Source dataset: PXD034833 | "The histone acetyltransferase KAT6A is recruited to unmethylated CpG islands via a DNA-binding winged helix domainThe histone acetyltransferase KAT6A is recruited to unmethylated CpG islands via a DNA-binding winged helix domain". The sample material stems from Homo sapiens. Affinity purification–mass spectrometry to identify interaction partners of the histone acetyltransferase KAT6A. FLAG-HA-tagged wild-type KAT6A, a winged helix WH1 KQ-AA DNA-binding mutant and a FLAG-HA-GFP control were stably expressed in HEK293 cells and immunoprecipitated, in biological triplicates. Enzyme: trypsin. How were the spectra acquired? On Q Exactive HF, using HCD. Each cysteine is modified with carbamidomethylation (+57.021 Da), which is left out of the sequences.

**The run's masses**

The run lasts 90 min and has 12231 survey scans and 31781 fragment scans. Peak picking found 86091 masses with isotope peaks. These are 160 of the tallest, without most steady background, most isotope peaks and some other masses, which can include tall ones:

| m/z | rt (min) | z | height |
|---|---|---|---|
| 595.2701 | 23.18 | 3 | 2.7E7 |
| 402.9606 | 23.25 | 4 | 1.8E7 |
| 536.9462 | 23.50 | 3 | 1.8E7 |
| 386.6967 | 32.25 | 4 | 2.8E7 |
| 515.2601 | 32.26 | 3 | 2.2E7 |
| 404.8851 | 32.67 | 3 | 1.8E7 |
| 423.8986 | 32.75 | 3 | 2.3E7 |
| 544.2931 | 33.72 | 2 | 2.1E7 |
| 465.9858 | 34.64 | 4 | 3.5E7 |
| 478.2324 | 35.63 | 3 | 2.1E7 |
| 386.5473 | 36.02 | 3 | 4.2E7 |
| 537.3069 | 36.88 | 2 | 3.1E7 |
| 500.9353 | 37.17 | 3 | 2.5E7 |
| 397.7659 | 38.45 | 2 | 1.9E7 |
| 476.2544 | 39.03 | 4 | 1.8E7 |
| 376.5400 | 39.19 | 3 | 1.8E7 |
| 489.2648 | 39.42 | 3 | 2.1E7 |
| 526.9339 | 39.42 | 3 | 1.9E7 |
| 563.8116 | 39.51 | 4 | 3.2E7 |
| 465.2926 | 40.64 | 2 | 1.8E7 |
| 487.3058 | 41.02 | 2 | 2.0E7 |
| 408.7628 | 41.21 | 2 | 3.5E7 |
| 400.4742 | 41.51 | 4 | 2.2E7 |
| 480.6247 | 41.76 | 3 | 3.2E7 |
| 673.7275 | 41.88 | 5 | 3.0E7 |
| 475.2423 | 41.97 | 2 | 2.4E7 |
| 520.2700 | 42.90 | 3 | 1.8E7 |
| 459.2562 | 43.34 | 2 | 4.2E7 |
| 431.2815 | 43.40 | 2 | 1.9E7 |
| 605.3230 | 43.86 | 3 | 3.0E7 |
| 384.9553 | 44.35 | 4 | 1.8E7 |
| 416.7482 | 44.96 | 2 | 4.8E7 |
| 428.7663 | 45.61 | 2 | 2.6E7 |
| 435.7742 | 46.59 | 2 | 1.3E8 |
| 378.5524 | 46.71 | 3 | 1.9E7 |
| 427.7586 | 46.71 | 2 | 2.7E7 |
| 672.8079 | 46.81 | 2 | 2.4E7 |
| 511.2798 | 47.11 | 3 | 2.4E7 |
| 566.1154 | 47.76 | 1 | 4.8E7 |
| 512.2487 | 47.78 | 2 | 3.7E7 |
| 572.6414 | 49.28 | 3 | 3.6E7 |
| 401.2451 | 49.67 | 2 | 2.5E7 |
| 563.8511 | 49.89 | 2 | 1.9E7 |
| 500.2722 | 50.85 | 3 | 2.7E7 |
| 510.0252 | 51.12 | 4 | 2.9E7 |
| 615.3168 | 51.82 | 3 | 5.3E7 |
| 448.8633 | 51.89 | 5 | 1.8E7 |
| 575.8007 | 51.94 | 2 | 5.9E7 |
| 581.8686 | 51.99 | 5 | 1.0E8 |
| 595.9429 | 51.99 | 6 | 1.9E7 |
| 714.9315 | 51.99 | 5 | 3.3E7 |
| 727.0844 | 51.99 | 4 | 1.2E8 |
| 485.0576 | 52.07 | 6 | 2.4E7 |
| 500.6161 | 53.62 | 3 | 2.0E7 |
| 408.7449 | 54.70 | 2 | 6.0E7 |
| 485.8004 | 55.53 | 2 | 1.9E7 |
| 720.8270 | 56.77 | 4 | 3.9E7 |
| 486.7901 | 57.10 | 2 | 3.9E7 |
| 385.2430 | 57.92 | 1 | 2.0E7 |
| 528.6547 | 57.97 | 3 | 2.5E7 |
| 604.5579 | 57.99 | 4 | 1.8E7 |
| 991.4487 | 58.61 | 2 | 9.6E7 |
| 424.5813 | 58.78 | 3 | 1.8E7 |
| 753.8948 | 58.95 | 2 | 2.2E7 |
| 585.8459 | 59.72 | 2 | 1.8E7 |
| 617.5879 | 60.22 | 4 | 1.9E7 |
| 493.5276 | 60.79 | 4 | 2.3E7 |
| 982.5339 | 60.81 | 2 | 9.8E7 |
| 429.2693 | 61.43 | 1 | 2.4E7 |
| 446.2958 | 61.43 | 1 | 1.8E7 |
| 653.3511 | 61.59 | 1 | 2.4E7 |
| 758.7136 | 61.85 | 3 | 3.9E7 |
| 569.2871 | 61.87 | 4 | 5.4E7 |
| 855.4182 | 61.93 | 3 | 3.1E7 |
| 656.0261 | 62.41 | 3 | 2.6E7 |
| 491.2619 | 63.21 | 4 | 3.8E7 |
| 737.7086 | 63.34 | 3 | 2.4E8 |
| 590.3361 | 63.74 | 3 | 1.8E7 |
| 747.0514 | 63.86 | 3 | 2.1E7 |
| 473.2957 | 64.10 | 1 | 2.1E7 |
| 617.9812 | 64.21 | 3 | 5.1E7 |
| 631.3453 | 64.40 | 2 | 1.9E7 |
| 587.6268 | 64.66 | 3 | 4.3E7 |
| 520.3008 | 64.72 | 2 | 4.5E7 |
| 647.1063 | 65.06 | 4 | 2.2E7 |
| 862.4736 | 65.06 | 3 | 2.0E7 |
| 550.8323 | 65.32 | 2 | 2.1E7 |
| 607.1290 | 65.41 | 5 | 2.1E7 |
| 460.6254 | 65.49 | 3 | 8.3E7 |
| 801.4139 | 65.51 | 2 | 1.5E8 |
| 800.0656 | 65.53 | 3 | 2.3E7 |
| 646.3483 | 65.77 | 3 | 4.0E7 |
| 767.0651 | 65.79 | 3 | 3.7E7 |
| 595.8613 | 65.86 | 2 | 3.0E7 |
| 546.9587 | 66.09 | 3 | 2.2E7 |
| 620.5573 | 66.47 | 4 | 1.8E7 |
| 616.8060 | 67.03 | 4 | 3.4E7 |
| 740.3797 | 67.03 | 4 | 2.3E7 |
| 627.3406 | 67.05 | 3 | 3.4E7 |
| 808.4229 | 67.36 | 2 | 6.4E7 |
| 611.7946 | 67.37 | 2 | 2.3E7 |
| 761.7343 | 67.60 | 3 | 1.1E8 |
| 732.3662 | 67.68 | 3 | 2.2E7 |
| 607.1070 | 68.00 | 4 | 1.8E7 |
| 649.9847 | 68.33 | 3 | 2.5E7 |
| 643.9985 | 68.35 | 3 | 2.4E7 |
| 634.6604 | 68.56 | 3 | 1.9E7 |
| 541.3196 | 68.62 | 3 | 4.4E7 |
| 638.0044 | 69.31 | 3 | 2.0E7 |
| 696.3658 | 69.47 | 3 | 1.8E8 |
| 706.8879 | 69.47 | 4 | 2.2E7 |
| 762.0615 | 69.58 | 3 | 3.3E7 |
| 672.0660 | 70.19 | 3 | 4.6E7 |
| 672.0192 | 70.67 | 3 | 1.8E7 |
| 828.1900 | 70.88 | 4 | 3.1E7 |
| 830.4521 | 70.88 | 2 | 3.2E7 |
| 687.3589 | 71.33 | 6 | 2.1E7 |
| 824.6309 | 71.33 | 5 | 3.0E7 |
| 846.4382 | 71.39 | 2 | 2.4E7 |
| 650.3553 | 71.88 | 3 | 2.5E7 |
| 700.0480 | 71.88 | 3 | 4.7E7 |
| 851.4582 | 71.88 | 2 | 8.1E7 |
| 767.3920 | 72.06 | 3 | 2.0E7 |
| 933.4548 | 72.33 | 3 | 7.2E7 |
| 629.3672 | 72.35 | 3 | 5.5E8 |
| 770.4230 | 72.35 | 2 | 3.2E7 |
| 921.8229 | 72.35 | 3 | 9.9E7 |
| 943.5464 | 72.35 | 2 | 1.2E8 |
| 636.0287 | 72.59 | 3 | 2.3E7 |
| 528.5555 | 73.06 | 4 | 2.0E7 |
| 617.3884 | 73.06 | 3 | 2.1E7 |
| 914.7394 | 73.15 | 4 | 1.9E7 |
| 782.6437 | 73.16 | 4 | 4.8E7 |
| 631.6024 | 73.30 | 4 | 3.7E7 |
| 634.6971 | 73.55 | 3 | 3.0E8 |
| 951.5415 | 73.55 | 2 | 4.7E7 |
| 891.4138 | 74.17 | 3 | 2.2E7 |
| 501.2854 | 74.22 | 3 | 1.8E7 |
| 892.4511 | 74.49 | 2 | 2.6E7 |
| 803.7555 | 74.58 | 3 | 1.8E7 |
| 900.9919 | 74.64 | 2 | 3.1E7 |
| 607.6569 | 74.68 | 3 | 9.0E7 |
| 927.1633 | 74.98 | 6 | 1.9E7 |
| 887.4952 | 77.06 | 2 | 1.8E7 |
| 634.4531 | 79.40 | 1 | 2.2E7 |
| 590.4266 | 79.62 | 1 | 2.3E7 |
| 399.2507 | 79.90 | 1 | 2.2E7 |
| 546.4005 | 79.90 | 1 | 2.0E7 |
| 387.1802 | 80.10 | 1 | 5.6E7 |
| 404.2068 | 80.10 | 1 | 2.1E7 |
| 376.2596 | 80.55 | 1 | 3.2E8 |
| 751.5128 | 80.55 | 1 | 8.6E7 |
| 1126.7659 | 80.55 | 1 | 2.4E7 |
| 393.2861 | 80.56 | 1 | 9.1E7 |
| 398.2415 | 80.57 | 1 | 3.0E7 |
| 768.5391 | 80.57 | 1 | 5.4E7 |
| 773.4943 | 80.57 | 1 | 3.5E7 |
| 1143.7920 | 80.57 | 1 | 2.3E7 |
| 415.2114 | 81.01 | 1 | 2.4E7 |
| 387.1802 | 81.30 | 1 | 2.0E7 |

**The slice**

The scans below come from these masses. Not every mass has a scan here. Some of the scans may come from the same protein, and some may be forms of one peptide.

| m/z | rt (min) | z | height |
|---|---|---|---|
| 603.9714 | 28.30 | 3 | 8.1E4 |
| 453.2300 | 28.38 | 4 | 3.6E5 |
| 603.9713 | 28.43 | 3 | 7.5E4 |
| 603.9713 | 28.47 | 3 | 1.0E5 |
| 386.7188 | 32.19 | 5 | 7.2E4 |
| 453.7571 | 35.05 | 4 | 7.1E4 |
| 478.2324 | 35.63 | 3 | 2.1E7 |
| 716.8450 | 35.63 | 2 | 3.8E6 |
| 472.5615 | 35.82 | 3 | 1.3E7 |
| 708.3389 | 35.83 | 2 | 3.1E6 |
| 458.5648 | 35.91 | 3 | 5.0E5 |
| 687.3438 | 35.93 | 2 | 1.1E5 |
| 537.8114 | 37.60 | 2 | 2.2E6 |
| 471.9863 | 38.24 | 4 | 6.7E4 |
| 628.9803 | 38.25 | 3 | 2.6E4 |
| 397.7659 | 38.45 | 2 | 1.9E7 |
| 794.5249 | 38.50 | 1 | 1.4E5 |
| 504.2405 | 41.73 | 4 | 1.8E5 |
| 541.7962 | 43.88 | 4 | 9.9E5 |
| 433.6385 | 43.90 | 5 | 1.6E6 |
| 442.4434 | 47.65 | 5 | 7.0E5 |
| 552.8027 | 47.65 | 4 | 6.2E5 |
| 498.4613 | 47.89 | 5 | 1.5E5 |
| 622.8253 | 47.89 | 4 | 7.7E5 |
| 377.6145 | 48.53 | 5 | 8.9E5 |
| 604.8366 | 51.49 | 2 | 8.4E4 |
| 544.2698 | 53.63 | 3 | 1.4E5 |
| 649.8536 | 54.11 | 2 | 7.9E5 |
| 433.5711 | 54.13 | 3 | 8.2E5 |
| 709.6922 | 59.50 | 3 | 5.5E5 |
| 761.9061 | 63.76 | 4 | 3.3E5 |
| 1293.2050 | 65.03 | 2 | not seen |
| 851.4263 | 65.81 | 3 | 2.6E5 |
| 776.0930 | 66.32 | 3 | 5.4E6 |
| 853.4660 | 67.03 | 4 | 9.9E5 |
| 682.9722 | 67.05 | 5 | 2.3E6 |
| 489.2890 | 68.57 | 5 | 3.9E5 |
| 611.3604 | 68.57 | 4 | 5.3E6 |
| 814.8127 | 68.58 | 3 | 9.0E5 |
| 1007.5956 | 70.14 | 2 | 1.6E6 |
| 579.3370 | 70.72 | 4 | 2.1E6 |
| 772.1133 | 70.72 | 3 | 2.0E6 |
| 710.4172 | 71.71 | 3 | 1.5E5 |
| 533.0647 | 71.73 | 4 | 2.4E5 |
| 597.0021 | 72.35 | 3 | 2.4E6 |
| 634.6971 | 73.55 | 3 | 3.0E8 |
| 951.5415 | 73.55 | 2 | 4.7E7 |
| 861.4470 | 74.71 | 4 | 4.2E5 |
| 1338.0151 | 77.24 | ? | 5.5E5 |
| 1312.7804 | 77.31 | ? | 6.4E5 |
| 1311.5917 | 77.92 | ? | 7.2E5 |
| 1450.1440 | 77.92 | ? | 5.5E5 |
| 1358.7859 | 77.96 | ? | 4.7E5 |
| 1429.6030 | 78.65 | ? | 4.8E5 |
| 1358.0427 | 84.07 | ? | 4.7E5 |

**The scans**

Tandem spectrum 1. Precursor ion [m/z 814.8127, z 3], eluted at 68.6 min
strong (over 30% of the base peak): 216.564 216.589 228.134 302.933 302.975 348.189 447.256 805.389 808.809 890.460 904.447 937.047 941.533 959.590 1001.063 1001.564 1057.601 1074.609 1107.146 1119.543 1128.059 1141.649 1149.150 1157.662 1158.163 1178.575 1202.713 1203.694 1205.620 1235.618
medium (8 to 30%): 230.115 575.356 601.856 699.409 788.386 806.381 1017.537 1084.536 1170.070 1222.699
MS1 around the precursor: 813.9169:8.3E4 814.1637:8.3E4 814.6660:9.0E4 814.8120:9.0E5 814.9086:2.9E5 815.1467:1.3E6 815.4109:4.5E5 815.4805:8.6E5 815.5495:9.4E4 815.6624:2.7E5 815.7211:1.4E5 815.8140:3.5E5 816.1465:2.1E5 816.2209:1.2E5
Sequence: KTVLEQLELSVKDGTILKVSNK 0.99
Matched peaks: 348.189 y3 | 447.256 y4 | 575.356 y5 | 959.590 y9 | 1074.609 y10 | 1202.713 y11 | 601.856 y11++ | 1001.063 y18++ | 1057.601 y19++ | 1107.146 y20++ | 1157.662 y21++ | 699.409 b6 | 941.533 b8 | 1141.649 b10 | 1149.150 y21-NH3++ | 1222.699 b11-H2O | 808.809 parent-H2O+++ | 1001.564 y18++ iso1 | 1158.163 y21++ iso1

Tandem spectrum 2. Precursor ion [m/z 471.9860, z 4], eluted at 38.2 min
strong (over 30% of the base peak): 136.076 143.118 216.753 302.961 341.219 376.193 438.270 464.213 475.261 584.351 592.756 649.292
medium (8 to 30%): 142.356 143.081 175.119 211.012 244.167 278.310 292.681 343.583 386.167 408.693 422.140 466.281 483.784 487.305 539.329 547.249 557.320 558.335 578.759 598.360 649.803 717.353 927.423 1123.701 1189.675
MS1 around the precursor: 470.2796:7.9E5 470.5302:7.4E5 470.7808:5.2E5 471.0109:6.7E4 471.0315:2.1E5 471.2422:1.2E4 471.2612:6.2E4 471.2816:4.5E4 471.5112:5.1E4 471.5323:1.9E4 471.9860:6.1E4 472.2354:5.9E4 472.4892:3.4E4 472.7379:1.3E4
Sequence: YGNRGHNQPCLLVGSGR 0.90
Matched peaks: 175.119 y1 | 376.193 y4 | 475.261 y5 | 927.423 b8 | 464.213 b8++ | 592.756 b10++ | 649.292 b11++ | 136.076 imm Y

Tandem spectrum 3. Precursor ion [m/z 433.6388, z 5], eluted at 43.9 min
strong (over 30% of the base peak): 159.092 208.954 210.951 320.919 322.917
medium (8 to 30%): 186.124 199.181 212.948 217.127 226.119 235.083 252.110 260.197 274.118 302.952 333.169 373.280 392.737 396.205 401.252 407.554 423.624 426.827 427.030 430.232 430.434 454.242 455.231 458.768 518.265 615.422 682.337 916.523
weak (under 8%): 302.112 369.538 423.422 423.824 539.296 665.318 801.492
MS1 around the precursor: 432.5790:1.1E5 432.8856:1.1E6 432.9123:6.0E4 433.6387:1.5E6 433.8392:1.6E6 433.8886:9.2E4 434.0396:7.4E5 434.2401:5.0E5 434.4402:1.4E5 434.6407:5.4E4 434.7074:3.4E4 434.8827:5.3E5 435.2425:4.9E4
Sequence: NHGKLDNKQNVDWNKLIK 0.99
Matched peaks: 260.197 y2 | 373.280 y3 | 615.422 y5 | 801.492 y6 | 401.252 y6++ | 916.523 y7 | 458.768 y7++ | 252.110 b2 | 333.169 b6++ | 454.242 b8++ | 518.265 b9++ | 682.337 b12++ | 455.231 b12+++ | 392.737 y6-NH3++ | 235.083 b2-NH3 | 430.232 parent-NH3^5 | 159.092 imm W | 430.434 parent-NH3^5 iso1

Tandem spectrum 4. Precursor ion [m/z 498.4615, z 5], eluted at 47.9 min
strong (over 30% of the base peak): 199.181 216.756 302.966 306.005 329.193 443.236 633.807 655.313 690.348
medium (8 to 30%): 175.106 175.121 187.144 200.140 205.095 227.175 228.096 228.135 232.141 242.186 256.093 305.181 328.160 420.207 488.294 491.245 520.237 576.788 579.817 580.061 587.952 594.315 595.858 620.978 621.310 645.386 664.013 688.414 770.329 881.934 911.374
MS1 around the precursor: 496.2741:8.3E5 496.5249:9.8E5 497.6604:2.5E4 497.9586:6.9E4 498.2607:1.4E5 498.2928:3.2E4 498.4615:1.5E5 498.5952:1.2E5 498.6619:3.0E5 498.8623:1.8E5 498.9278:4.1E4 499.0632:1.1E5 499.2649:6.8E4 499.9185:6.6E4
Sequence: DGTILKVSNKGLNSYKDPDNPGR 0.90
Matched peaks: 175.121 y1 | 232.141 y2 | 329.193 y3 | 443.236 y4 | 655.313 y6 | 328.160 y6++ | 587.952 y16+++ | 620.978 y17+++ | 256.093 b3-H2O | 621.310 y17+++ iso1
Looks chimeric with: LLNLKDSSMADASK [z=3] - 227.175 b2 | 305.181 y3 | 420.207 y4 | 491.245 y5 | 911.374 y9

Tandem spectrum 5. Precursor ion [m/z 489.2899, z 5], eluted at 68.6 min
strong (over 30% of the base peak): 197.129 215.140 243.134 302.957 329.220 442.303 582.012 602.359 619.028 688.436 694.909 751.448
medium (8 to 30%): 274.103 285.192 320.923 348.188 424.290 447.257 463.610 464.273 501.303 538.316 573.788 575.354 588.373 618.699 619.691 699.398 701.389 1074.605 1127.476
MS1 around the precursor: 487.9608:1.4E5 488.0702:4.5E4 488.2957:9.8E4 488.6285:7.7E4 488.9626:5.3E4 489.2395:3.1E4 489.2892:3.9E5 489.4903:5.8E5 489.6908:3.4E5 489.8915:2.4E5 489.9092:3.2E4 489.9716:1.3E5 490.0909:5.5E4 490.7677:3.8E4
The same neutral mass as scan 1, in a different charge state and at about the same time. Recurring here: that scan's b6, y3, y4, y5 and y10.
Sequence: KTVLEQLELSVKDGTILKVSNK 0.90
Matched peaks: 348.188 y3 | 447.257 y4 | 575.354 y5 | 688.436 y6 | 1074.605 y10 | 694.909 y13++ | 463.610 y13+++ | 751.448 y14++ | 501.303 y14+++ | 582.012 y16+++ | 329.220 b3 | 442.303 b4 | 699.398 b6 | 424.290 b4-H2O | 197.129 int(TI-H2O) | 215.140 int(TI) | 243.134 int(LE) | 274.103 int(DGT)

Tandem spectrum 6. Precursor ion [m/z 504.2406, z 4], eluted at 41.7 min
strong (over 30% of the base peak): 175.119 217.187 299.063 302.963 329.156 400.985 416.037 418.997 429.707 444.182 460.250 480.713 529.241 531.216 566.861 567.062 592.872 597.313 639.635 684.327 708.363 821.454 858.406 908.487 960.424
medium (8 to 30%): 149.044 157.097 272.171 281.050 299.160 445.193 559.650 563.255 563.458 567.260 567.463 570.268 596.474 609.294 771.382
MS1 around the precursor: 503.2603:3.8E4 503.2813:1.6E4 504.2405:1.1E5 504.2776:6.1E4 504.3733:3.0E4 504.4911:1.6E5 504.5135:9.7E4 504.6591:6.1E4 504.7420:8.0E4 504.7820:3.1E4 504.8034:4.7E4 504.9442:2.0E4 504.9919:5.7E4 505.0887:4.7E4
Sequence: PSEERICNAVSSSHGLDR 0.90
Matched peaks: 175.119 y1 | 460.250 y4 | 597.313 y5 | 299.160 y5++ | 771.382 y7 | 858.406 y8 | 429.707 y8++ | 639.635 y17+++ | 529.241 b9++ | 570.268 b10-NH3++ | 157.097 a2

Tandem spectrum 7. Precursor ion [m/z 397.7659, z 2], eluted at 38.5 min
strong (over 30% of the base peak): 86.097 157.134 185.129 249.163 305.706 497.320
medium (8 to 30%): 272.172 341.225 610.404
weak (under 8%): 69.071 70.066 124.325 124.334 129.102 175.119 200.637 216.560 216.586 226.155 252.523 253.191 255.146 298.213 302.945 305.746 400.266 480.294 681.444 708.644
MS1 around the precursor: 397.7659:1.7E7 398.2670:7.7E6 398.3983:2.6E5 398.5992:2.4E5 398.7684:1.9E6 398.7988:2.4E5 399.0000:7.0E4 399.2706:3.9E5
Sequence: IALPKPR 0.99
Matched peaks: 175.119 y1 | 272.172 y2 | 400.266 y3 | 497.320 y4 | 249.163 y4++ | 610.404 y5 | 305.706 y5++ | 681.444 y6 | 341.225 y6++ | 185.129 b2 | 298.213 b3 | 255.146 y2-NH3 | 480.294 y4-NH3 | 157.134 a2 | 226.155 int(PK) | 70.066 imm P | 86.097 imm L/I

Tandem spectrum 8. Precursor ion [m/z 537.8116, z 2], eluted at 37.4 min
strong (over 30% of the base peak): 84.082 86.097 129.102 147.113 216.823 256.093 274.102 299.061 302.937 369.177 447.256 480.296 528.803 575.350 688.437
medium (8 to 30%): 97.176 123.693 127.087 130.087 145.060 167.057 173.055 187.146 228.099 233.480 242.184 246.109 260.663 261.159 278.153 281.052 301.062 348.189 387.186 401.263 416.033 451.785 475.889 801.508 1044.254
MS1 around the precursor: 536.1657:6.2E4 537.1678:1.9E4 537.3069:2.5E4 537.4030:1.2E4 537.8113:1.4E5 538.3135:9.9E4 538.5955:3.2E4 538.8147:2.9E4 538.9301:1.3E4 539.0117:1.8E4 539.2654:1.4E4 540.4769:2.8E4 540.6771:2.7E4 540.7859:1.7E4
Compared with scan 5, the neutral mass is about 1367.80 Da lighter. Recurring here: scan 5's y3, y4, y5 and y6.
Sequence: DGTILKVSNK 0.99
Matched peaks: 147.113 y1 | 261.159 y2 | 348.189 y3 | 447.256 y4 | 575.350 y5 | 688.437 y6 | 801.508 y7 | 401.263 y7++ | 451.785 y8++ | 480.296 y9++ | 173.055 b2 | 274.102 b3 | 387.186 b4 | 129.102 y1-H2O | 130.087 y1-NH3 | 256.093 b3-H2O | 369.177 b4-H2O | 145.060 a2 | 246.109 a3 | 528.803 parent-H2O++ | 242.184 int(LK) | 84.082 imm K-NH3 | 86.097 imm L/I

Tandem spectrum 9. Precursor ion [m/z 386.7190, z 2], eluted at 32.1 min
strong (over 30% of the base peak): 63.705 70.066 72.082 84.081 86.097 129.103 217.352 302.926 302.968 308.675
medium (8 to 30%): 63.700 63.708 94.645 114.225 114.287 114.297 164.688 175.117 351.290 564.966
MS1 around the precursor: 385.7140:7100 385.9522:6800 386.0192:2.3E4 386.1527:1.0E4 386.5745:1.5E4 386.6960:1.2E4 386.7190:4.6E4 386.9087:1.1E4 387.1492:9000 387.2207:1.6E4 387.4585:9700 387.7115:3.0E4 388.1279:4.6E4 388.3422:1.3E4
Sequence: unidentified

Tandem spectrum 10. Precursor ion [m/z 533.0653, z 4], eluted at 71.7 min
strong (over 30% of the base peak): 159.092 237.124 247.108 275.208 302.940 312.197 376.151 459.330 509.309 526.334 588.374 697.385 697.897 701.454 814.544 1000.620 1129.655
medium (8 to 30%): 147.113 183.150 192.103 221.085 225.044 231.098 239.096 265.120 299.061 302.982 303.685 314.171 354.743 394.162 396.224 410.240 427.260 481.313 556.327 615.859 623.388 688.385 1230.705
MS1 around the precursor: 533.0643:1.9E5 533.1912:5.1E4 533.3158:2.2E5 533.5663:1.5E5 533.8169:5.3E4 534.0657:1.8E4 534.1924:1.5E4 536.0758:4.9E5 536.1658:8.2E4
Sequence: VKLANPLYTEWILEAIKK 0.99
Matched peaks: 147.113 y1 | 275.208 y2 | 459.330 y4 | 588.374 y5 | 701.454 y6 | 814.544 y7 | 1000.620 y8 | 1129.655 y9 | 1230.705 y10 | 615.859 y10++ | 697.385 y11++ | 526.334 b5 | 623.388 b6 | 312.197 b6++ | 556.327 y9-H2O++ | 688.385 y11-H2O++ | 509.309 b5-NH3 | 303.685 b6-NH3++ | 231.098 int(TE) | 237.124 int(YT-CO) | 247.108 int(YT-H2O) | 265.120 int(YT) | 314.171 int(LEA) | 376.151 int(YTE-H2O) | 394.162 int(YTE) | 396.224 int(LANP) | 159.092 imm W

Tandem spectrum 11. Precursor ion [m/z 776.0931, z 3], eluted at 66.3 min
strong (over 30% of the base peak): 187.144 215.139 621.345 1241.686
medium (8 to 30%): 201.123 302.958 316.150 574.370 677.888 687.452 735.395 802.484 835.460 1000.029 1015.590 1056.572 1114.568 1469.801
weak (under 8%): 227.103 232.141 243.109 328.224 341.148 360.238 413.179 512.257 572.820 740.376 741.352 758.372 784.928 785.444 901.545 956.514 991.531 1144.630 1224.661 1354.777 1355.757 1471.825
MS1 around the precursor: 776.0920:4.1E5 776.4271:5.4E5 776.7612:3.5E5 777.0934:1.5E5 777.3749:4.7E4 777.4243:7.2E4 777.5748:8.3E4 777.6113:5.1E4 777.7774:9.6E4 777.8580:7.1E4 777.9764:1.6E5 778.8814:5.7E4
Sequence: TILSNQTVDIPENVDITLKGR 0.99
Matched peaks: 232.141 y2 | 360.238 y3 | 574.370 y5 | 687.452 y6 | 802.484 y7 | 901.545 y8 | 1015.590 y9 | 1144.630 y10 | 572.820 y10++ | 1241.686 y11 | 621.345 y11++ | 1354.777 y12 | 677.888 y12++ | 1469.801 y13 | 735.395 y13++ | 784.928 y14++ | 835.460 y15++ | 956.514 y17++ | 1000.029 y18++ | 1056.572 y19++ | 215.139 b2 | 328.224 b3 | 785.444 y7-NH3 | 1224.661 y11-NH3 | 187.144 a2 | 201.123 int(LS) | 227.103 int(PE) | 243.109 int(NQ) | 316.150 int(TVD) | 341.148 int(PEN)

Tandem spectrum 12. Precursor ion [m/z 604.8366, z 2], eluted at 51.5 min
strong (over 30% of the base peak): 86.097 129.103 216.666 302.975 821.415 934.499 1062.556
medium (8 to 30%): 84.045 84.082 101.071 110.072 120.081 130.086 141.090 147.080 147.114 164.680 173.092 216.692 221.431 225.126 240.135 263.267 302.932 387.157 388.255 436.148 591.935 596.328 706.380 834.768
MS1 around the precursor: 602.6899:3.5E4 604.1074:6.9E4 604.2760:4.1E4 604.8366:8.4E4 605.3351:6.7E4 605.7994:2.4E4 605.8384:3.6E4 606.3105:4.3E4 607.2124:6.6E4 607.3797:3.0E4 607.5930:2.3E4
Sequence: [Gln->pyro-Glu]-QIREPVDLQK 0.98
Matched peaks: 147.114 y1 | 388.255 y3 | 225.126 b2 | 821.415 b7 | 934.499 b8 | 1062.556 b9 | 129.103 y1-H2O | 130.086 y1-NH3 | 84.045 a1 | 596.328 parent-NH3++ | 84.082 imm K-NH3 | 86.097 imm L/I | 101.071 imm Q

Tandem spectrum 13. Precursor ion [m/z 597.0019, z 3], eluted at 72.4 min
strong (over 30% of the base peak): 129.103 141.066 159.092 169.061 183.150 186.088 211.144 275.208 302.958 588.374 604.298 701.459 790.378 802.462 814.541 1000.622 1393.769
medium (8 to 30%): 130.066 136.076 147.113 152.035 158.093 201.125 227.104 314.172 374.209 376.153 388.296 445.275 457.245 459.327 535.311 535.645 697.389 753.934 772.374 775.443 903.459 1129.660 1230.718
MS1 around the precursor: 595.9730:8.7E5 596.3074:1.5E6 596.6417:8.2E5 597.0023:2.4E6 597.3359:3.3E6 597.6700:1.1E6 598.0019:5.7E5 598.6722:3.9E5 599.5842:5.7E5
Compared with scan 10, this peptide measures about 340.25 Da lighter. The peaks in common include that scan's y4, y5, y6, y7, y8, y9, y10 and y11++. Moved by the same mass: that scan's b5 to 186.088 (b2 here).
Sequence: ANPLYTEWILEAIKK 0.99
Matched peaks: 147.113 y1 | 275.208 y2 | 388.296 y3 | 459.327 y4 | 588.374 y5 | 701.459 y6 | 814.541 y7 | 1000.622 y8 | 1129.660 y9 | 1230.718 y10 | 1393.769 y11 | 697.389 y11++ | 753.934 y12++ | 802.462 y13++ | 535.311 y13+++ | 186.088 b2 | 129.103 y1-H2O | 169.061 b2-NH3 | 158.093 a2 | 183.150 int(PL-CO) | 211.144 int(PL) | 314.172 int(LEA) | 374.209 int(PLY) | 604.298 int(PLYTE) | 790.378 int(PLYTEW) | 136.076 imm Y | 159.092 imm W | 535.645 y13+++ iso1

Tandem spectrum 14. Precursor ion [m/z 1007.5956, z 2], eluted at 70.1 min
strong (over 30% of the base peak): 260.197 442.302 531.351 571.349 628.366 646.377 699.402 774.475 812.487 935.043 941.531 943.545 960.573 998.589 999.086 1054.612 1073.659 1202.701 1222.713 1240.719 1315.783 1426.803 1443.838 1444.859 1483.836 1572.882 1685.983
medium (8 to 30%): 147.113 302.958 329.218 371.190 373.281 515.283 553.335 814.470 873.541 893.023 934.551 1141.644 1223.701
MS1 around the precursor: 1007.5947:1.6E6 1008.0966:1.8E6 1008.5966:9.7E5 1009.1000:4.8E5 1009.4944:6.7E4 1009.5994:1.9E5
Against scan 5, this peptide measures about 428.24 Da lighter. Recurring here: scan 5's b3, b4 and b6. Moved by the same mass: scan 5's y5 to 147.113 (y1 here), y6 to 260.197 (y2 here), y10 to 646.377 (y6 here).
Sequence: KTVLEQLELSVKDGTILK 0.99
Matched peaks: 147.113 y1 | 260.197 y2 | 373.281 y3 | 531.351 y5 | 646.377 y6 | 774.475 y7 | 873.541 y8 | 960.573 y9 | 1073.659 y10 | 1202.701 y11 | 1315.783 y12 | 1443.838 y13 | 1572.882 y14 | 1685.983 y15 | 893.023 y16++ | 943.545 y17++ | 329.218 b3 | 442.302 b4 | 571.349 b5 | 699.402 b6 | 812.487 b7 | 941.531 b8 | 1054.612 b9 | 1141.644 b10 | 1240.719 b11 | 1483.836 b13 | 628.366 y6-H2O | 1426.803 y13-NH3 | 935.043 y17-NH3++ | 553.335 b5-H2O | 1222.713 b11-H2O | 1223.701 b11-NH3 | 998.589 parent-H2O++ | 999.086 parent-NH3++ | 371.190 int(LEQ)

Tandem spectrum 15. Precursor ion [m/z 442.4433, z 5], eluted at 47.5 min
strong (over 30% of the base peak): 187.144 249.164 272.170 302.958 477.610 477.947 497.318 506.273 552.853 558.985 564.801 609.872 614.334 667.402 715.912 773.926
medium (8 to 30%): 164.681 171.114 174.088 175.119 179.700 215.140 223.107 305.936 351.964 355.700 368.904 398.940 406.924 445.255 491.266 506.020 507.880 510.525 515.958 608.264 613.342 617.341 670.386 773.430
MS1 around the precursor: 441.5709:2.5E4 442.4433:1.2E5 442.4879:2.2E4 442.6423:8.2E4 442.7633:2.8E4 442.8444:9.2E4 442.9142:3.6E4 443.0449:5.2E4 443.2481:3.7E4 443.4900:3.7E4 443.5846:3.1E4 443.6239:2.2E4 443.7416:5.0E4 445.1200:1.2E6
Relative to scan 7, the neutral mass is about 1413.66 Da heavier. Recurring here: scan 7's y1, y2, y4 and y4++.
Sequence: GLNSYKDPDNPGRIALPKPR 0.90
Matched peaks: 175.119 y1 | 272.170 y2 | 497.318 y4 | 249.164 y4++ | 552.853 y10++ | 368.904 y10+++ | 609.872 y11++ | 406.924 y11+++ | 445.255 y12+++ | 715.912 y13++ | 477.610 y13+++ | 773.430 y14++ | 515.958 y14+++ | 171.114 b2 | 477.947 y13+++ iso1 | 773.926 y14++ iso1

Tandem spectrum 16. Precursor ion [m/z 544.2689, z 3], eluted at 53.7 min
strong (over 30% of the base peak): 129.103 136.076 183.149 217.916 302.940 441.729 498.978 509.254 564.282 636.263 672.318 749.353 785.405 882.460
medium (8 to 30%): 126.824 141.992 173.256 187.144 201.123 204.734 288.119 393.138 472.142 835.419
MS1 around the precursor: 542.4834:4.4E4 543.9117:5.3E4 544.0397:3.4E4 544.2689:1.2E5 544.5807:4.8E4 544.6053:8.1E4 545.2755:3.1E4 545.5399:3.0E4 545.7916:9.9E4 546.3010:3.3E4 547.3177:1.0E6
Sequence: DKNDYLPLYSSSTK 0.90
Matched peaks: 509.254 y5 | 672.318 y6 | 785.405 y7 | 882.460 y8 | 441.729 y8++ | 636.263 b5 | 749.353 b6 | 129.103 y1-H2O | 393.138 int(NDY) | 136.076 imm Y

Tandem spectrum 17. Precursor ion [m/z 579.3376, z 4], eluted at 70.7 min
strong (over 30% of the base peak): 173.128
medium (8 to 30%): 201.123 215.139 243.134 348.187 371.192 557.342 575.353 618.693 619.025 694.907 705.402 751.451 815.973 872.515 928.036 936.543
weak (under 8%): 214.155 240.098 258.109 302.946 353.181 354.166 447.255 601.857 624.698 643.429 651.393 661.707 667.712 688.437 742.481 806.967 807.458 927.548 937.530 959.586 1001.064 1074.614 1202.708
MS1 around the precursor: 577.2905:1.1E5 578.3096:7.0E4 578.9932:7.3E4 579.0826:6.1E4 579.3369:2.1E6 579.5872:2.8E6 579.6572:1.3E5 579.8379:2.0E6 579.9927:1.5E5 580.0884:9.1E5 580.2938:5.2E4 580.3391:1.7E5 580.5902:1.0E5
Against scan 5, this peptide measures about 128.09 Da lighter. The peaks in common include that scan's y3, y4, y5, y6, y10, y13++ and y14++. Moved by the same mass: scan 5's b3 to 201.123 (b2 here).
Sequence: TVLEQLELSVKDGTILKVSNK 0.99
Matched peaks: 348.187 y3 | 447.255 y4 | 575.353 y5 | 688.437 y6 | 959.586 y9 | 1074.614 y10 | 1202.708 y11 | 601.857 y11++ | 651.393 y12++ | 694.907 y13++ | 751.451 y14++ | 815.973 y15++ | 872.515 y16++ | 936.543 y17++ | 624.698 y17+++ | 1001.064 y18++ | 667.712 y18+++ | 705.402 y19+++ | 201.123 b2 | 557.342 y5-H2O | 806.967 y15-H2O++ | 807.458 y15-NH3++ | 928.036 y17-NH3++ | 173.128 a2 | 215.139 int(TI) | 240.098 int(EQ-H2O) | 243.134 int(LE) | 258.109 int(EQ) | 353.181 int(LEQ-H2O) | 371.192 int(LEQ)

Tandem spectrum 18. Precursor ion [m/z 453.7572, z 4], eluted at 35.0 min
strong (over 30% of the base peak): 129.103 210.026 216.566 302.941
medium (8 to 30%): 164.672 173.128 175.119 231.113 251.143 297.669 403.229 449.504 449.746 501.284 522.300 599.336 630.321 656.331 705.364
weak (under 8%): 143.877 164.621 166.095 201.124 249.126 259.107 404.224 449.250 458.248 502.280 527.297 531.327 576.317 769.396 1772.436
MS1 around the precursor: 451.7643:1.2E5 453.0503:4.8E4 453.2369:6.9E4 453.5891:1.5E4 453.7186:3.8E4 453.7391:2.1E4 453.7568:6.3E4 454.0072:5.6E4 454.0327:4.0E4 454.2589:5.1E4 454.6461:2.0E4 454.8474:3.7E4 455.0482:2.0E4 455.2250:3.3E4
Sequence: QRLEELKQQQKLDR 0.99
Matched peaks: 175.119 y1 | 403.229 y3 | 531.327 y4 | 458.248 y7++ | 522.300 y8++ | 527.297 b4 | 656.331 b5 | 449.746 y7-NH3++ | 449.250 parent-H2O++++ | 449.504 parent-NH3++++

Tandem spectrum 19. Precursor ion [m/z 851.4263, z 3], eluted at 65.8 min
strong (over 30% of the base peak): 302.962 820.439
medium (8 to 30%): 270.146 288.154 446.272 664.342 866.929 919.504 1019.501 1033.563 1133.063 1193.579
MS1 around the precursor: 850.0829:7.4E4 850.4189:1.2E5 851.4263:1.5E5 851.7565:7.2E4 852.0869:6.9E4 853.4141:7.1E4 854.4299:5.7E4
Sequence: SSIINSLKQEQMCNVGVSMGLTR 0.90
Matched peaks: 446.272 y4 | 664.342 y6 | 820.439 y8 | 919.504 y9 | 1033.563 y10 | 1193.579 y11 | 1019.501 y18++ | 1133.063 y20++ | 288.154 b3 | 866.929 b15++ | 270.146 b3-H2O

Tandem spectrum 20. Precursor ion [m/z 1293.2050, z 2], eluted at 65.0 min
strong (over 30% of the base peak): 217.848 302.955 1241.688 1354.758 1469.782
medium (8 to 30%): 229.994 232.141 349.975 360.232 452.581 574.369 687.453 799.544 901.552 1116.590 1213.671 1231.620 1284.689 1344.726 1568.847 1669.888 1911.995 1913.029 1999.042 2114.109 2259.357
Relative to scan 11, this peptide measures about 259.14 Da heavier. Recurring here: that scan's y2, y3, y5, y6, y8, y11, y12 and y13.
Sequence: MKTILSNQTVDIPENVDITLKGR 0.99
Matched peaks: 232.141 y2 | 360.232 y3 | 574.369 y5 | 687.453 y6 | 901.552 y8 | 1241.688 y11 | 1354.758 y12 | 1469.782 y13 | 1568.847 y14 | 1669.888 y15 | 1911.995 y17 | 1999.042 y18 | 1116.590 b10 | 1231.620 b11 | 1344.726 b12 | 1284.689 parent-NH3++

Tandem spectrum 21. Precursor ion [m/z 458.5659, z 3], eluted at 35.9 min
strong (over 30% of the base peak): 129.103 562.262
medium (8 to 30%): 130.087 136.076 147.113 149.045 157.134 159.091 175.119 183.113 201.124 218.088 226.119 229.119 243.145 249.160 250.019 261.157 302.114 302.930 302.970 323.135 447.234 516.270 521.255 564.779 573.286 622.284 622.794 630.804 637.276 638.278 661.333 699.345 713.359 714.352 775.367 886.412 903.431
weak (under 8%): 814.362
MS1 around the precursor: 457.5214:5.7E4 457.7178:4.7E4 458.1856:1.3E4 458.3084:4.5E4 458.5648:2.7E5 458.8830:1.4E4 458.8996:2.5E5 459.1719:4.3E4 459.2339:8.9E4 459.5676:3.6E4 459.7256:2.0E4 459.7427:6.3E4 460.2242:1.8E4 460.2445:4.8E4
Sequence: LDNKQNVDWNK 0.99
Matched peaks: 147.113 y1 | 261.157 y2 | 447.234 y3 | 562.262 y4 | 661.333 y5 | 775.367 y6 | 903.431 y7 | 516.270 y8++ | 573.286 y9++ | 630.804 y10++ | 229.119 b2 | 713.359 b6 | 129.103 y1-H2O | 130.087 y1-NH3 | 243.145 y2-H2O | 886.412 y7-NH3 | 564.779 y9-NH3++ | 622.284 y10-NH3++ | 201.124 a2 | 302.114 int(DW) | 159.091 imm W

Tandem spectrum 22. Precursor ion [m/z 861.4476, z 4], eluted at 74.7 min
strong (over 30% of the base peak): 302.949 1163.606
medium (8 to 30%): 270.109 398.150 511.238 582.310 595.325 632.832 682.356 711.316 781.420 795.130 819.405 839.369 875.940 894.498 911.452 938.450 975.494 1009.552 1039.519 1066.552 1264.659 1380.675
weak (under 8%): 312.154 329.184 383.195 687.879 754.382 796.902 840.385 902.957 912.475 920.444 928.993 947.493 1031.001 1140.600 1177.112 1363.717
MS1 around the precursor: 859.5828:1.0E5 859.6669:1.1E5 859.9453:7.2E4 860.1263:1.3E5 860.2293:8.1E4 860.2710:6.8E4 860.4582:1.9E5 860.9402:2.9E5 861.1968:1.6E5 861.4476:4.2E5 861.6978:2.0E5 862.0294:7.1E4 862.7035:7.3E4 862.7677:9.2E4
Sequence: EMHLAEQVTNNLKELAQQVTPGDIVSTYGVR as its M+2 isotope 0.99
Matched peaks: 595.325 y5 | 682.356 y6 | 781.420 y7 | 894.498 y8 | 1066.552 y10 | 1163.606 y11 | 582.310 y11++ | 1264.659 y12 | 632.832 y12++ | 1363.717 y13 | 398.150 b3 | 511.238 b4 | 711.316 b6 | 839.369 b7 | 938.450 b8 | 1380.675 b12 | 819.405 b14++ | 875.940 b15++ | 911.452 b16++ | 975.494 b17++ | 1039.519 b18++ | 920.444 b8-H2O | 902.957 b16-NH3++ | 1031.001 b18-NH3++ | 270.109 int(PGD) | 329.184 int(QVT) | 383.195 int(PGDI)

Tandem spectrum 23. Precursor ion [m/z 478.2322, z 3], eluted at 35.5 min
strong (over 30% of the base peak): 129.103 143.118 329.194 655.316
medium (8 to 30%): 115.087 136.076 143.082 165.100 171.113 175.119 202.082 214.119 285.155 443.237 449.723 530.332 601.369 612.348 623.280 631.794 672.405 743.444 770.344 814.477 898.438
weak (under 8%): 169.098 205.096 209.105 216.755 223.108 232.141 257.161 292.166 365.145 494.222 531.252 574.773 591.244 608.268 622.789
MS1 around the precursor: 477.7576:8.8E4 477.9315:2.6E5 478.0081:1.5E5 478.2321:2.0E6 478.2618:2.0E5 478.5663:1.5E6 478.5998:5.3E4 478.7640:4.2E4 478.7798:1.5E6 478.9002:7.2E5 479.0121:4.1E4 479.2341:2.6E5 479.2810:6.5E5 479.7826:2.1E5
Against scan 15, this peptide measures about 775.51 Da lighter. Recurring here: that scan's b2 and y1. Shifted by that mass, divided by the ion's charge: scan 15's y10++ to 165.100 (y3++ here).
Sequence: GLNSYKDPDNPGR 0.99
Matched peaks: 175.119 y1 | 232.141 y2 | 329.194 y3 | 165.100 y3++ | 443.237 y4 | 655.316 y6 | 770.344 y7 | 898.438 y8 | 449.723 y8++ | 531.252 y9++ | 574.773 y10++ | 631.794 y11++ | 171.113 b2 | 285.155 b3 | 622.789 y11-H2O++ | 623.280 y11-NH3++ | 143.118 a2 | 257.161 a3 | 202.082 int(NS) | 292.166 int(YK) | 365.145 int(NSY) | 494.222 int(SYKD) | 136.076 imm Y
Looks chimeric with: AAAAAAALQAK [z=2] - 143.082 b2 | 214.119 b3 | 530.332 y5 | 601.369 y6 | 672.405 y7 | 743.444 y8 | 814.477 y9

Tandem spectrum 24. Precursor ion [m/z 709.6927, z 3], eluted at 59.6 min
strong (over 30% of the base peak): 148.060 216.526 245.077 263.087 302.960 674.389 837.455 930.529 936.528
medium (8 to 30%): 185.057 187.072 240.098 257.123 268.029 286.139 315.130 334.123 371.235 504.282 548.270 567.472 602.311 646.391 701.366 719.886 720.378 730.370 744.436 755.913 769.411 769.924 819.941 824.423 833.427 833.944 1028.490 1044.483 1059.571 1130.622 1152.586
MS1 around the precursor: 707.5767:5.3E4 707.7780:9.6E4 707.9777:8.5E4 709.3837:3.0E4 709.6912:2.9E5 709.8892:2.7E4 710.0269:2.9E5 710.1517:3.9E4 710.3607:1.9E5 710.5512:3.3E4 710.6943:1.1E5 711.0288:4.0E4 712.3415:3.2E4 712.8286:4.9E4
Sequence: KFLDGIYVSEKGTVQQADE 0.99
Matched peaks: 148.060 y1 | 263.087 y2 | 334.123 y3 | 504.282 b4 | 674.389 b6 | 837.455 b7 | 936.528 b8 | 1152.586 b10 | 719.886 b13++ | 769.411 b14++ | 245.077 y2-H2O | 646.391 a6 | 187.072 int(AD) | 257.123 int(QQ) | 286.139 int(LDG) | 315.130 int(QAD)

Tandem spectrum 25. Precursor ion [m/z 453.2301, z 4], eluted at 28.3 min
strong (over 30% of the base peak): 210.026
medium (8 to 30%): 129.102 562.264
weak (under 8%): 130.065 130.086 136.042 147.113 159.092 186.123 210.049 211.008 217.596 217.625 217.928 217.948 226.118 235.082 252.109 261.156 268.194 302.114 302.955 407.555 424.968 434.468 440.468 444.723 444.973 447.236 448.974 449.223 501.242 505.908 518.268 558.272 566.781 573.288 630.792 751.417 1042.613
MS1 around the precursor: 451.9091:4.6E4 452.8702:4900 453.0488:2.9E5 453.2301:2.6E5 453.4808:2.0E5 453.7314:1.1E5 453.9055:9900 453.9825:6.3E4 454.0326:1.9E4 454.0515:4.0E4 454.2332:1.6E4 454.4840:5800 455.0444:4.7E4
Against scan 3, this peptide measures about 354.27 Da lighter. The peaks in common include scan 3's b2 and b9++. Shifted by that mass: scan 3's y5 to 261.156 (y2 here), y6 to 447.236 (y3 here), y7 to 562.264 (y4 here).
Sequence: NHGKLDNKQNVDWNK 0.99
Matched peaks: 147.113 y1 | 261.156 y2 | 447.236 y3 | 562.264 y4 | 573.288 y9++ | 252.109 b2 | 518.268 b9++ | 129.102 y1-H2O | 130.086 y1-NH3 | 235.082 b2-NH3 | 566.781 b10-NH3++ | 448.974 parent-NH3++++ | 159.092 imm W | 449.223 parent-NH3++++ iso1

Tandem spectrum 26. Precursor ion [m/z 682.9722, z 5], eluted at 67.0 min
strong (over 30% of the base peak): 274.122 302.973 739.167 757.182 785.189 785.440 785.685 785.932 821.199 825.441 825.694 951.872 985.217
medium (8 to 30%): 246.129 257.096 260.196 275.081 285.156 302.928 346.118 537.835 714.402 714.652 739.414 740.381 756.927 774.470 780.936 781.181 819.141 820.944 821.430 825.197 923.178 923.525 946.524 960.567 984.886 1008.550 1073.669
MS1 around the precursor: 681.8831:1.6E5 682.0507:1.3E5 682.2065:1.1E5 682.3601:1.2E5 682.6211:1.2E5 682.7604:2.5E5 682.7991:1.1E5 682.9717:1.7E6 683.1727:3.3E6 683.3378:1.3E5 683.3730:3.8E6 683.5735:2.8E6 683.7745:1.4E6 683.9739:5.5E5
Relative to scan 14, this peptide measures about 1396.65 Da heavier. Recurring here: that scan's y2, y7, y9 and y10.
Sequence: ICNAVSSSHGLDRKTVLEQLELSVKDGTILK 0.90
Matched peaks: 260.196 y2 | 774.470 y7 | 960.567 y9 | 1073.669 y10 | 819.141 y22+++ | 951.872 y26+++ | 984.886 y27+++ | 1008.550 y28+++ | 274.122 b2 | 246.129 a2 | 285.156 int(NAV) | 346.118 int(CNA) | 985.217 y27+++ iso1

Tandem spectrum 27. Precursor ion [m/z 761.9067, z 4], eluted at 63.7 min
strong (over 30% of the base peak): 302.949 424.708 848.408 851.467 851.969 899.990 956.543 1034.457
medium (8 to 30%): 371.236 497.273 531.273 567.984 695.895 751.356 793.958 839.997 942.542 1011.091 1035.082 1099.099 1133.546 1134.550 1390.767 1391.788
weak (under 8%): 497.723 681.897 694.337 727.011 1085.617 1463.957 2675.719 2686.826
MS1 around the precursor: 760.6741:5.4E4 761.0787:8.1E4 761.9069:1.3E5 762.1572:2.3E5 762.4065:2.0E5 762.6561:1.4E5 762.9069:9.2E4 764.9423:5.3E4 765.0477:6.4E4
Sequence: RKPDGTTTLGLLHPVDPIVGEPGYCPVR 0.90
Matched peaks: 371.236 y3 | 531.273 y4 | 694.337 y5 | 751.356 y6 | 848.408 y7 | 424.708 y7++ | 1034.457 y9 | 1133.546 y10 | 1390.767 b13 | 695.895 b13++ | 793.958 b15++ | 851.467 b16++ | 567.984 b16+++ | 899.990 b17++ | 956.543 b18++ | 1099.099 b21++ | 851.969 b16++ iso1 | 1134.550 y10 iso1

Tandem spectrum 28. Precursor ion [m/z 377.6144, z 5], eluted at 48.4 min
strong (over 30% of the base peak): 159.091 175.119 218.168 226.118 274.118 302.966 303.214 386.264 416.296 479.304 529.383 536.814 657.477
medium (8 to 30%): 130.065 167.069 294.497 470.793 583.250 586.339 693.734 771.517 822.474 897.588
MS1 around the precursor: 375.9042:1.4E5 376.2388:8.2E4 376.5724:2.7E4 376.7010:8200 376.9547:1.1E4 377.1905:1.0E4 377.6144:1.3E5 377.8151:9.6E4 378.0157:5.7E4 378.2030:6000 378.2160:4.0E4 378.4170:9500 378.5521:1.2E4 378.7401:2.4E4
Sequence: LDNKQNVDWNKLIKR 0.99
Matched peaks: 175.119 y1 | 303.214 y2 | 416.296 y3 | 529.383 y4 | 657.477 y5 | 771.517 y6 | 386.264 y6++ | 479.304 y7++ | 536.814 y8++ | 470.793 y7-NH3++ | 159.091 imm W

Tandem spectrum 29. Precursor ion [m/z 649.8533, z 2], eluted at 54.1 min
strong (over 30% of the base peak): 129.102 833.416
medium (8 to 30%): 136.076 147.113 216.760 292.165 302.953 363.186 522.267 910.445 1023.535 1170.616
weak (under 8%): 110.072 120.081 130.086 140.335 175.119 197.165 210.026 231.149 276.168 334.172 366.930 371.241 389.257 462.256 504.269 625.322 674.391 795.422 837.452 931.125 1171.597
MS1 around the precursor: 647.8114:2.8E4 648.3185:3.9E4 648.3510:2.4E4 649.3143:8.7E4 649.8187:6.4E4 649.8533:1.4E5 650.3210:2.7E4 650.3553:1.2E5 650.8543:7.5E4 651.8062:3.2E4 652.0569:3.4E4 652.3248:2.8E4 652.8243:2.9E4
Sequence: KFLDGIYVSEK 0.99
Matched peaks: 147.113 y1 | 363.186 y3 | 462.256 y4 | 625.322 y5 | 795.422 y7 | 910.445 y8 | 1170.616 y10 | 276.168 b2 | 389.257 b3 | 674.391 b6 | 837.452 b7 | 1023.535 b9 | 129.102 y1-H2O | 130.086 y1-NH3 | 371.241 b3-H2O | 120.081 imm F | 136.076 imm Y

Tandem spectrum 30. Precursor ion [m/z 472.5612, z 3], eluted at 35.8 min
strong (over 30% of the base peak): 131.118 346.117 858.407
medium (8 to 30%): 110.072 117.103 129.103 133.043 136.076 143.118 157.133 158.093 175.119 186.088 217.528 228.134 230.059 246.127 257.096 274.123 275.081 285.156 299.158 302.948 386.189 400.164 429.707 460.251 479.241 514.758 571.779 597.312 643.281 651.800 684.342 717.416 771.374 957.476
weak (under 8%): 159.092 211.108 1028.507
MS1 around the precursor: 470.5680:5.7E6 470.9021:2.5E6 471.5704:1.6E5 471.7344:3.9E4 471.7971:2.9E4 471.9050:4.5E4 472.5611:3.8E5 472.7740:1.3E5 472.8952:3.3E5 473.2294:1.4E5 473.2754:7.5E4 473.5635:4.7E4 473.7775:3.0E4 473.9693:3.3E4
Against scan 6, this peptide measures about 598.27 Da lighter. Shared peaks include that scan's y1, y4, y5, y5++, y7, y8 and y8++.
Sequence: ICNAVSSSHGLDR 0.99
Matched peaks: 175.119 y1 | 460.251 y4 | 597.312 y5 | 299.158 y5++ | 684.342 y6 | 771.374 y7 | 386.189 y7++ | 858.407 y8 | 429.707 y8++ | 957.476 y9 | 479.241 y9++ | 1028.507 y10 | 514.758 y10++ | 571.779 y11++ | 651.800 y12++ | 274.123 b2 | 158.093 y1-NH3 | 643.281 y12-NH3++ | 246.127 a2 | 186.088 int(NA) | 275.081 int(CN) | 285.156 int(NAV) | 346.117 int(CNA) | 110.072 imm H | 133.043 imm C(cam)

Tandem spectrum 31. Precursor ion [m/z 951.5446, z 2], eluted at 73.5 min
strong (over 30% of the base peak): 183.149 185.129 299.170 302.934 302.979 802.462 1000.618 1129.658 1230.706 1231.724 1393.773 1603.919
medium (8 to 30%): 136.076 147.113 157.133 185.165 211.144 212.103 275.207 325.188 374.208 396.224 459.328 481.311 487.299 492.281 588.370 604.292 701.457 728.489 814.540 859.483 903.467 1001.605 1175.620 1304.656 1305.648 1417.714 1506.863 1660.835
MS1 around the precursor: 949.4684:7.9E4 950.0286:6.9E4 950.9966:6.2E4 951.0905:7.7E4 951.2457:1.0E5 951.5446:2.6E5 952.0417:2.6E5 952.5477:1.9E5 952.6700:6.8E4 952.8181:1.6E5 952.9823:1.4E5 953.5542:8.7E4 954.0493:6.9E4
Relative to scan 13, the neutral mass is about 113.09 Da heavier. Shared peaks include scan 13's y5, y6, y7, y8, y9, y10, y11 and y13++. Moved by the same mass: scan 13's b2 to 299.170 (b3 here).
Sequence: LANPLYTEWILEAIKK 0.99
Matched peaks: 147.113 y1 | 275.207 y2 | 459.328 y4 | 588.370 y5 | 701.457 y6 | 814.540 y7 | 1000.618 y8 | 1129.658 y9 | 1230.706 y10 | 1393.773 y11 | 1506.863 y12 | 1603.919 y13 | 802.462 y13++ | 859.483 y14++ | 185.129 b2 | 299.170 b3 | 396.224 b4 | 492.281 b5-NH3 | 157.133 a2 | 183.149 int(PL-CO) | 211.144 int(PL) | 212.103 int(NP) | 325.188 int(NPL) | 374.208 int(PLY) | 136.076 imm Y

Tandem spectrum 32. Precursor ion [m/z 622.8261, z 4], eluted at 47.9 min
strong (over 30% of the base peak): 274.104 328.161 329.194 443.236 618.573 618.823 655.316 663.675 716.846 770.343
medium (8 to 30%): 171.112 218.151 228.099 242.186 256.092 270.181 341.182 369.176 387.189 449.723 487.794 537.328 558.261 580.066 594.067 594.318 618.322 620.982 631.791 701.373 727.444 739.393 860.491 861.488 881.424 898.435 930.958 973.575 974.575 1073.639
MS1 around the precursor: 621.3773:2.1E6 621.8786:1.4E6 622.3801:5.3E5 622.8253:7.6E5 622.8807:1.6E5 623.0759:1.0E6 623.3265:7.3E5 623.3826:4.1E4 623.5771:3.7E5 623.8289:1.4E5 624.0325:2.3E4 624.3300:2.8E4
The same neutral mass as scan 4, at another charge and at about the same time. Recurring here: scan 4's y3, y4, y6, y6++ and y17+++.
Sequence: DGTILKVSNKGLNSYKDPDNPGR 0.99
Matched peaks: 329.194 y3 | 443.236 y4 | 558.261 y5 | 655.316 y6 | 328.161 y6++ | 770.343 y7 | 898.435 y8 | 449.723 y8++ | 631.791 y11++ | 716.846 y13++ | 881.424 y16++ | 930.958 y17++ | 620.982 y17+++ | 663.675 y18+++ | 701.373 y19+++ | 594.067 y22++++ | 274.104 b3 | 387.189 b4 | 727.444 b7 | 256.092 b3-H2O | 369.176 b4-H2O | 618.322 parent-H2O++++ | 618.573 parent-NH3++++ | 171.112 int(GL) | 242.186 int(LK) | 341.182 int(KDP) | 594.318 y22++++ iso1 | 618.823 parent-NH3++++ iso1

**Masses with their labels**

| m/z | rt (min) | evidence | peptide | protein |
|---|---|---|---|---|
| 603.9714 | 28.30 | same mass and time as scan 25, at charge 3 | NHGKLDNKQNVDWNK | KAT6A |
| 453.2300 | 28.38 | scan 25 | NHGKLDNKQNVDWNK | KAT6A |
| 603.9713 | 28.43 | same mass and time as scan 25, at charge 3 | NHGKLDNKQNVDWNK | KAT6A |
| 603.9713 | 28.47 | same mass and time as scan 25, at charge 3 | NHGKLDNKQNVDWNK | KAT6A |
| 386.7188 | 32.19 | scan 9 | unassigned | - |
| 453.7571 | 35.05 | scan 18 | QRLEELKQQQKLDR | GNL3 |
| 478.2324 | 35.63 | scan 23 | GLNSYKDPDNPGR | KAT6A |
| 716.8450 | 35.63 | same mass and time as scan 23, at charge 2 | GLNSYKDPDNPGR | KAT6A |
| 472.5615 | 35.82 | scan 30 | ICNAVSSSHGLDR | KAT6A |
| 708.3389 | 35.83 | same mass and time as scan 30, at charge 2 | ICNAVSSSHGLDR | KAT6A |
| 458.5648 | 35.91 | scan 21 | LDNKQNVDWNK | KAT6A |
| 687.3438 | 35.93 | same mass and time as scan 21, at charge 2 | LDNKQNVDWNK | KAT6A |
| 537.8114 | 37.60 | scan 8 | DGTILKVSNK | KAT6A |
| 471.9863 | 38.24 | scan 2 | YGNRGHNQPCLLVGSGR | CAD |
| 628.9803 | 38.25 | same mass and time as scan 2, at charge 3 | YGNRGHNQPCLLVGSGR | CAD |
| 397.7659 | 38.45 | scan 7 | IALPKPR | KAT6A |
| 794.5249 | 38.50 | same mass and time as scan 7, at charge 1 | IALPKPR | KAT6A |
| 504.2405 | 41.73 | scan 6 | PSEERICNAVSSSHGLDR | KAT6A |
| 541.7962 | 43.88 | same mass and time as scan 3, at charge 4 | NHGKLDNKQNVDWNKLIK | KAT6A |
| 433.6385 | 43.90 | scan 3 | NHGKLDNKQNVDWNKLIK | KAT6A |
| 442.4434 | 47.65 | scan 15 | GLNSYKDPDNPGRIALPKPR | KAT6A |
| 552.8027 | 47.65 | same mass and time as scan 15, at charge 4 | GLNSYKDPDNPGRIALPKPR | KAT6A |
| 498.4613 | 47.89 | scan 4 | DGTILKVSNKGLNSYKDPDNPGR | KAT6A |
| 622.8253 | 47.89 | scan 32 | DGTILKVSNKGLNSYKDPDNPGR | KAT6A |
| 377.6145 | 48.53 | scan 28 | LDNKQNVDWNKLIKR | KAT6A |
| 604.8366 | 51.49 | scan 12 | [Gln->pyro-Glu]-QIREPVDLQK | ZNF148 |
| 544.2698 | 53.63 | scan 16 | DKNDYLPLYSSSTK | ZNF148 |
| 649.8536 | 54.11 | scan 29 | KFLDGIYVSEK | RPL9 |
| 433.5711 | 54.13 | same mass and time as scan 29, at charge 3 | KFLDGIYVSEK | RPL9 |
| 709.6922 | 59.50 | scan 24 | KFLDGIYVSEKGTVQQADE | RPL9 |
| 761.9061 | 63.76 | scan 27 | RKPDGTTTLGLLHPVDPIVGEPGYCPVR | BRD7 |
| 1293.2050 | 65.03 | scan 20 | MKTILSNQTVDIPENVDITLKGR | RPL9 |
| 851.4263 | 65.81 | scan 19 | SSIINSLKQEQMCNVGVSMGLTR | GNL3 |
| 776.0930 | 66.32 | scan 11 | TILSNQTVDIPENVDITLKGR | RPL9 |
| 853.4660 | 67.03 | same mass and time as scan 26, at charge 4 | ICNAVSSSHGLDRKTVLEQLELSVKDGTILK | KAT6A |
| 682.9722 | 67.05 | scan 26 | ICNAVSSSHGLDRKTVLEQLELSVKDGTILK | KAT6A |
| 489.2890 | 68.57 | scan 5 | KTVLEQLELSVKDGTILKVSNK | KAT6A |
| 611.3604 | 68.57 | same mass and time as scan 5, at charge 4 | KTVLEQLELSVKDGTILKVSNK | KAT6A |
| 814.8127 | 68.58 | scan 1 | KTVLEQLELSVKDGTILKVSNK | KAT6A |
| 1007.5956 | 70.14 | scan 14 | KTVLEQLELSVKDGTILK | KAT6A |
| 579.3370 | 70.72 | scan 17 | TVLEQLELSVKDGTILKVSNK | KAT6A |
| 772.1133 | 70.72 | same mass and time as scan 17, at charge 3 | TVLEQLELSVKDGTILKVSNK | KAT6A |
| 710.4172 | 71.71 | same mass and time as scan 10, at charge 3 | VKLANPLYTEWILEAIKK | KAT6A |
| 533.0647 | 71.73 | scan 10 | VKLANPLYTEWILEAIKK | KAT6A |
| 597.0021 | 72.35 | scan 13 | ANPLYTEWILEAIKK | KAT6A |
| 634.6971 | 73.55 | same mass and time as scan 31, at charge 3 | LANPLYTEWILEAIKK | KAT6A |
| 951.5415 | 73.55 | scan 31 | LANPLYTEWILEAIKK | KAT6A |
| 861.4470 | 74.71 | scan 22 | EMHLAEQVTNNLKELAQQVTPGDIVSTYGVR as its M+2 isotope | BRD7 |
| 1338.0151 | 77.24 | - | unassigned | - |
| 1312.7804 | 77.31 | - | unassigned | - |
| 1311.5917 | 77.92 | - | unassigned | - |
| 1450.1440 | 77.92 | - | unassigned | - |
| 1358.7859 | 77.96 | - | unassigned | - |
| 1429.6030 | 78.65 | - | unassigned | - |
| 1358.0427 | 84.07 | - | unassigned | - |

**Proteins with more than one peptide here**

- Scans 1, 3, 4, 5, 6, 7, 8, 10, 13, 14, 15, 17, 21, 23, 25, 26, 28, 30, 31 and 32: 18 peptides of Histone acetyltransferase KAT6A (KAT6A, Q92794). These scans cover residues 2-19 and 27-105 of its 2004 residues.
- Scans 11, 20, 24 and 29: 4 peptides of Large ribosomal subunit protein uL6 (RPL9, P32969). These scans cover residues 1-23 and 174-192 of its 192 residues.
- Scans 12 and 16: 2 peptides of Zinc finger protein 148 (ZNF148, Q9UQR1). These scans cover residues 133-142 and 341-354 of its 794 residues.
- Scans 18 and 19: 2 peptides of Guanine nucleotide-binding protein-like 3 (GNL3, Q9BVP2). These scans cover residues 69-82 and 268-290 of its 549 residues.
- Scans 22 and 27: 2 peptides of Bromodomain-containing protein 7 (BRD7, Q9NPI1). These scans cover residues 343-370 and 582-612 of its 651 residues.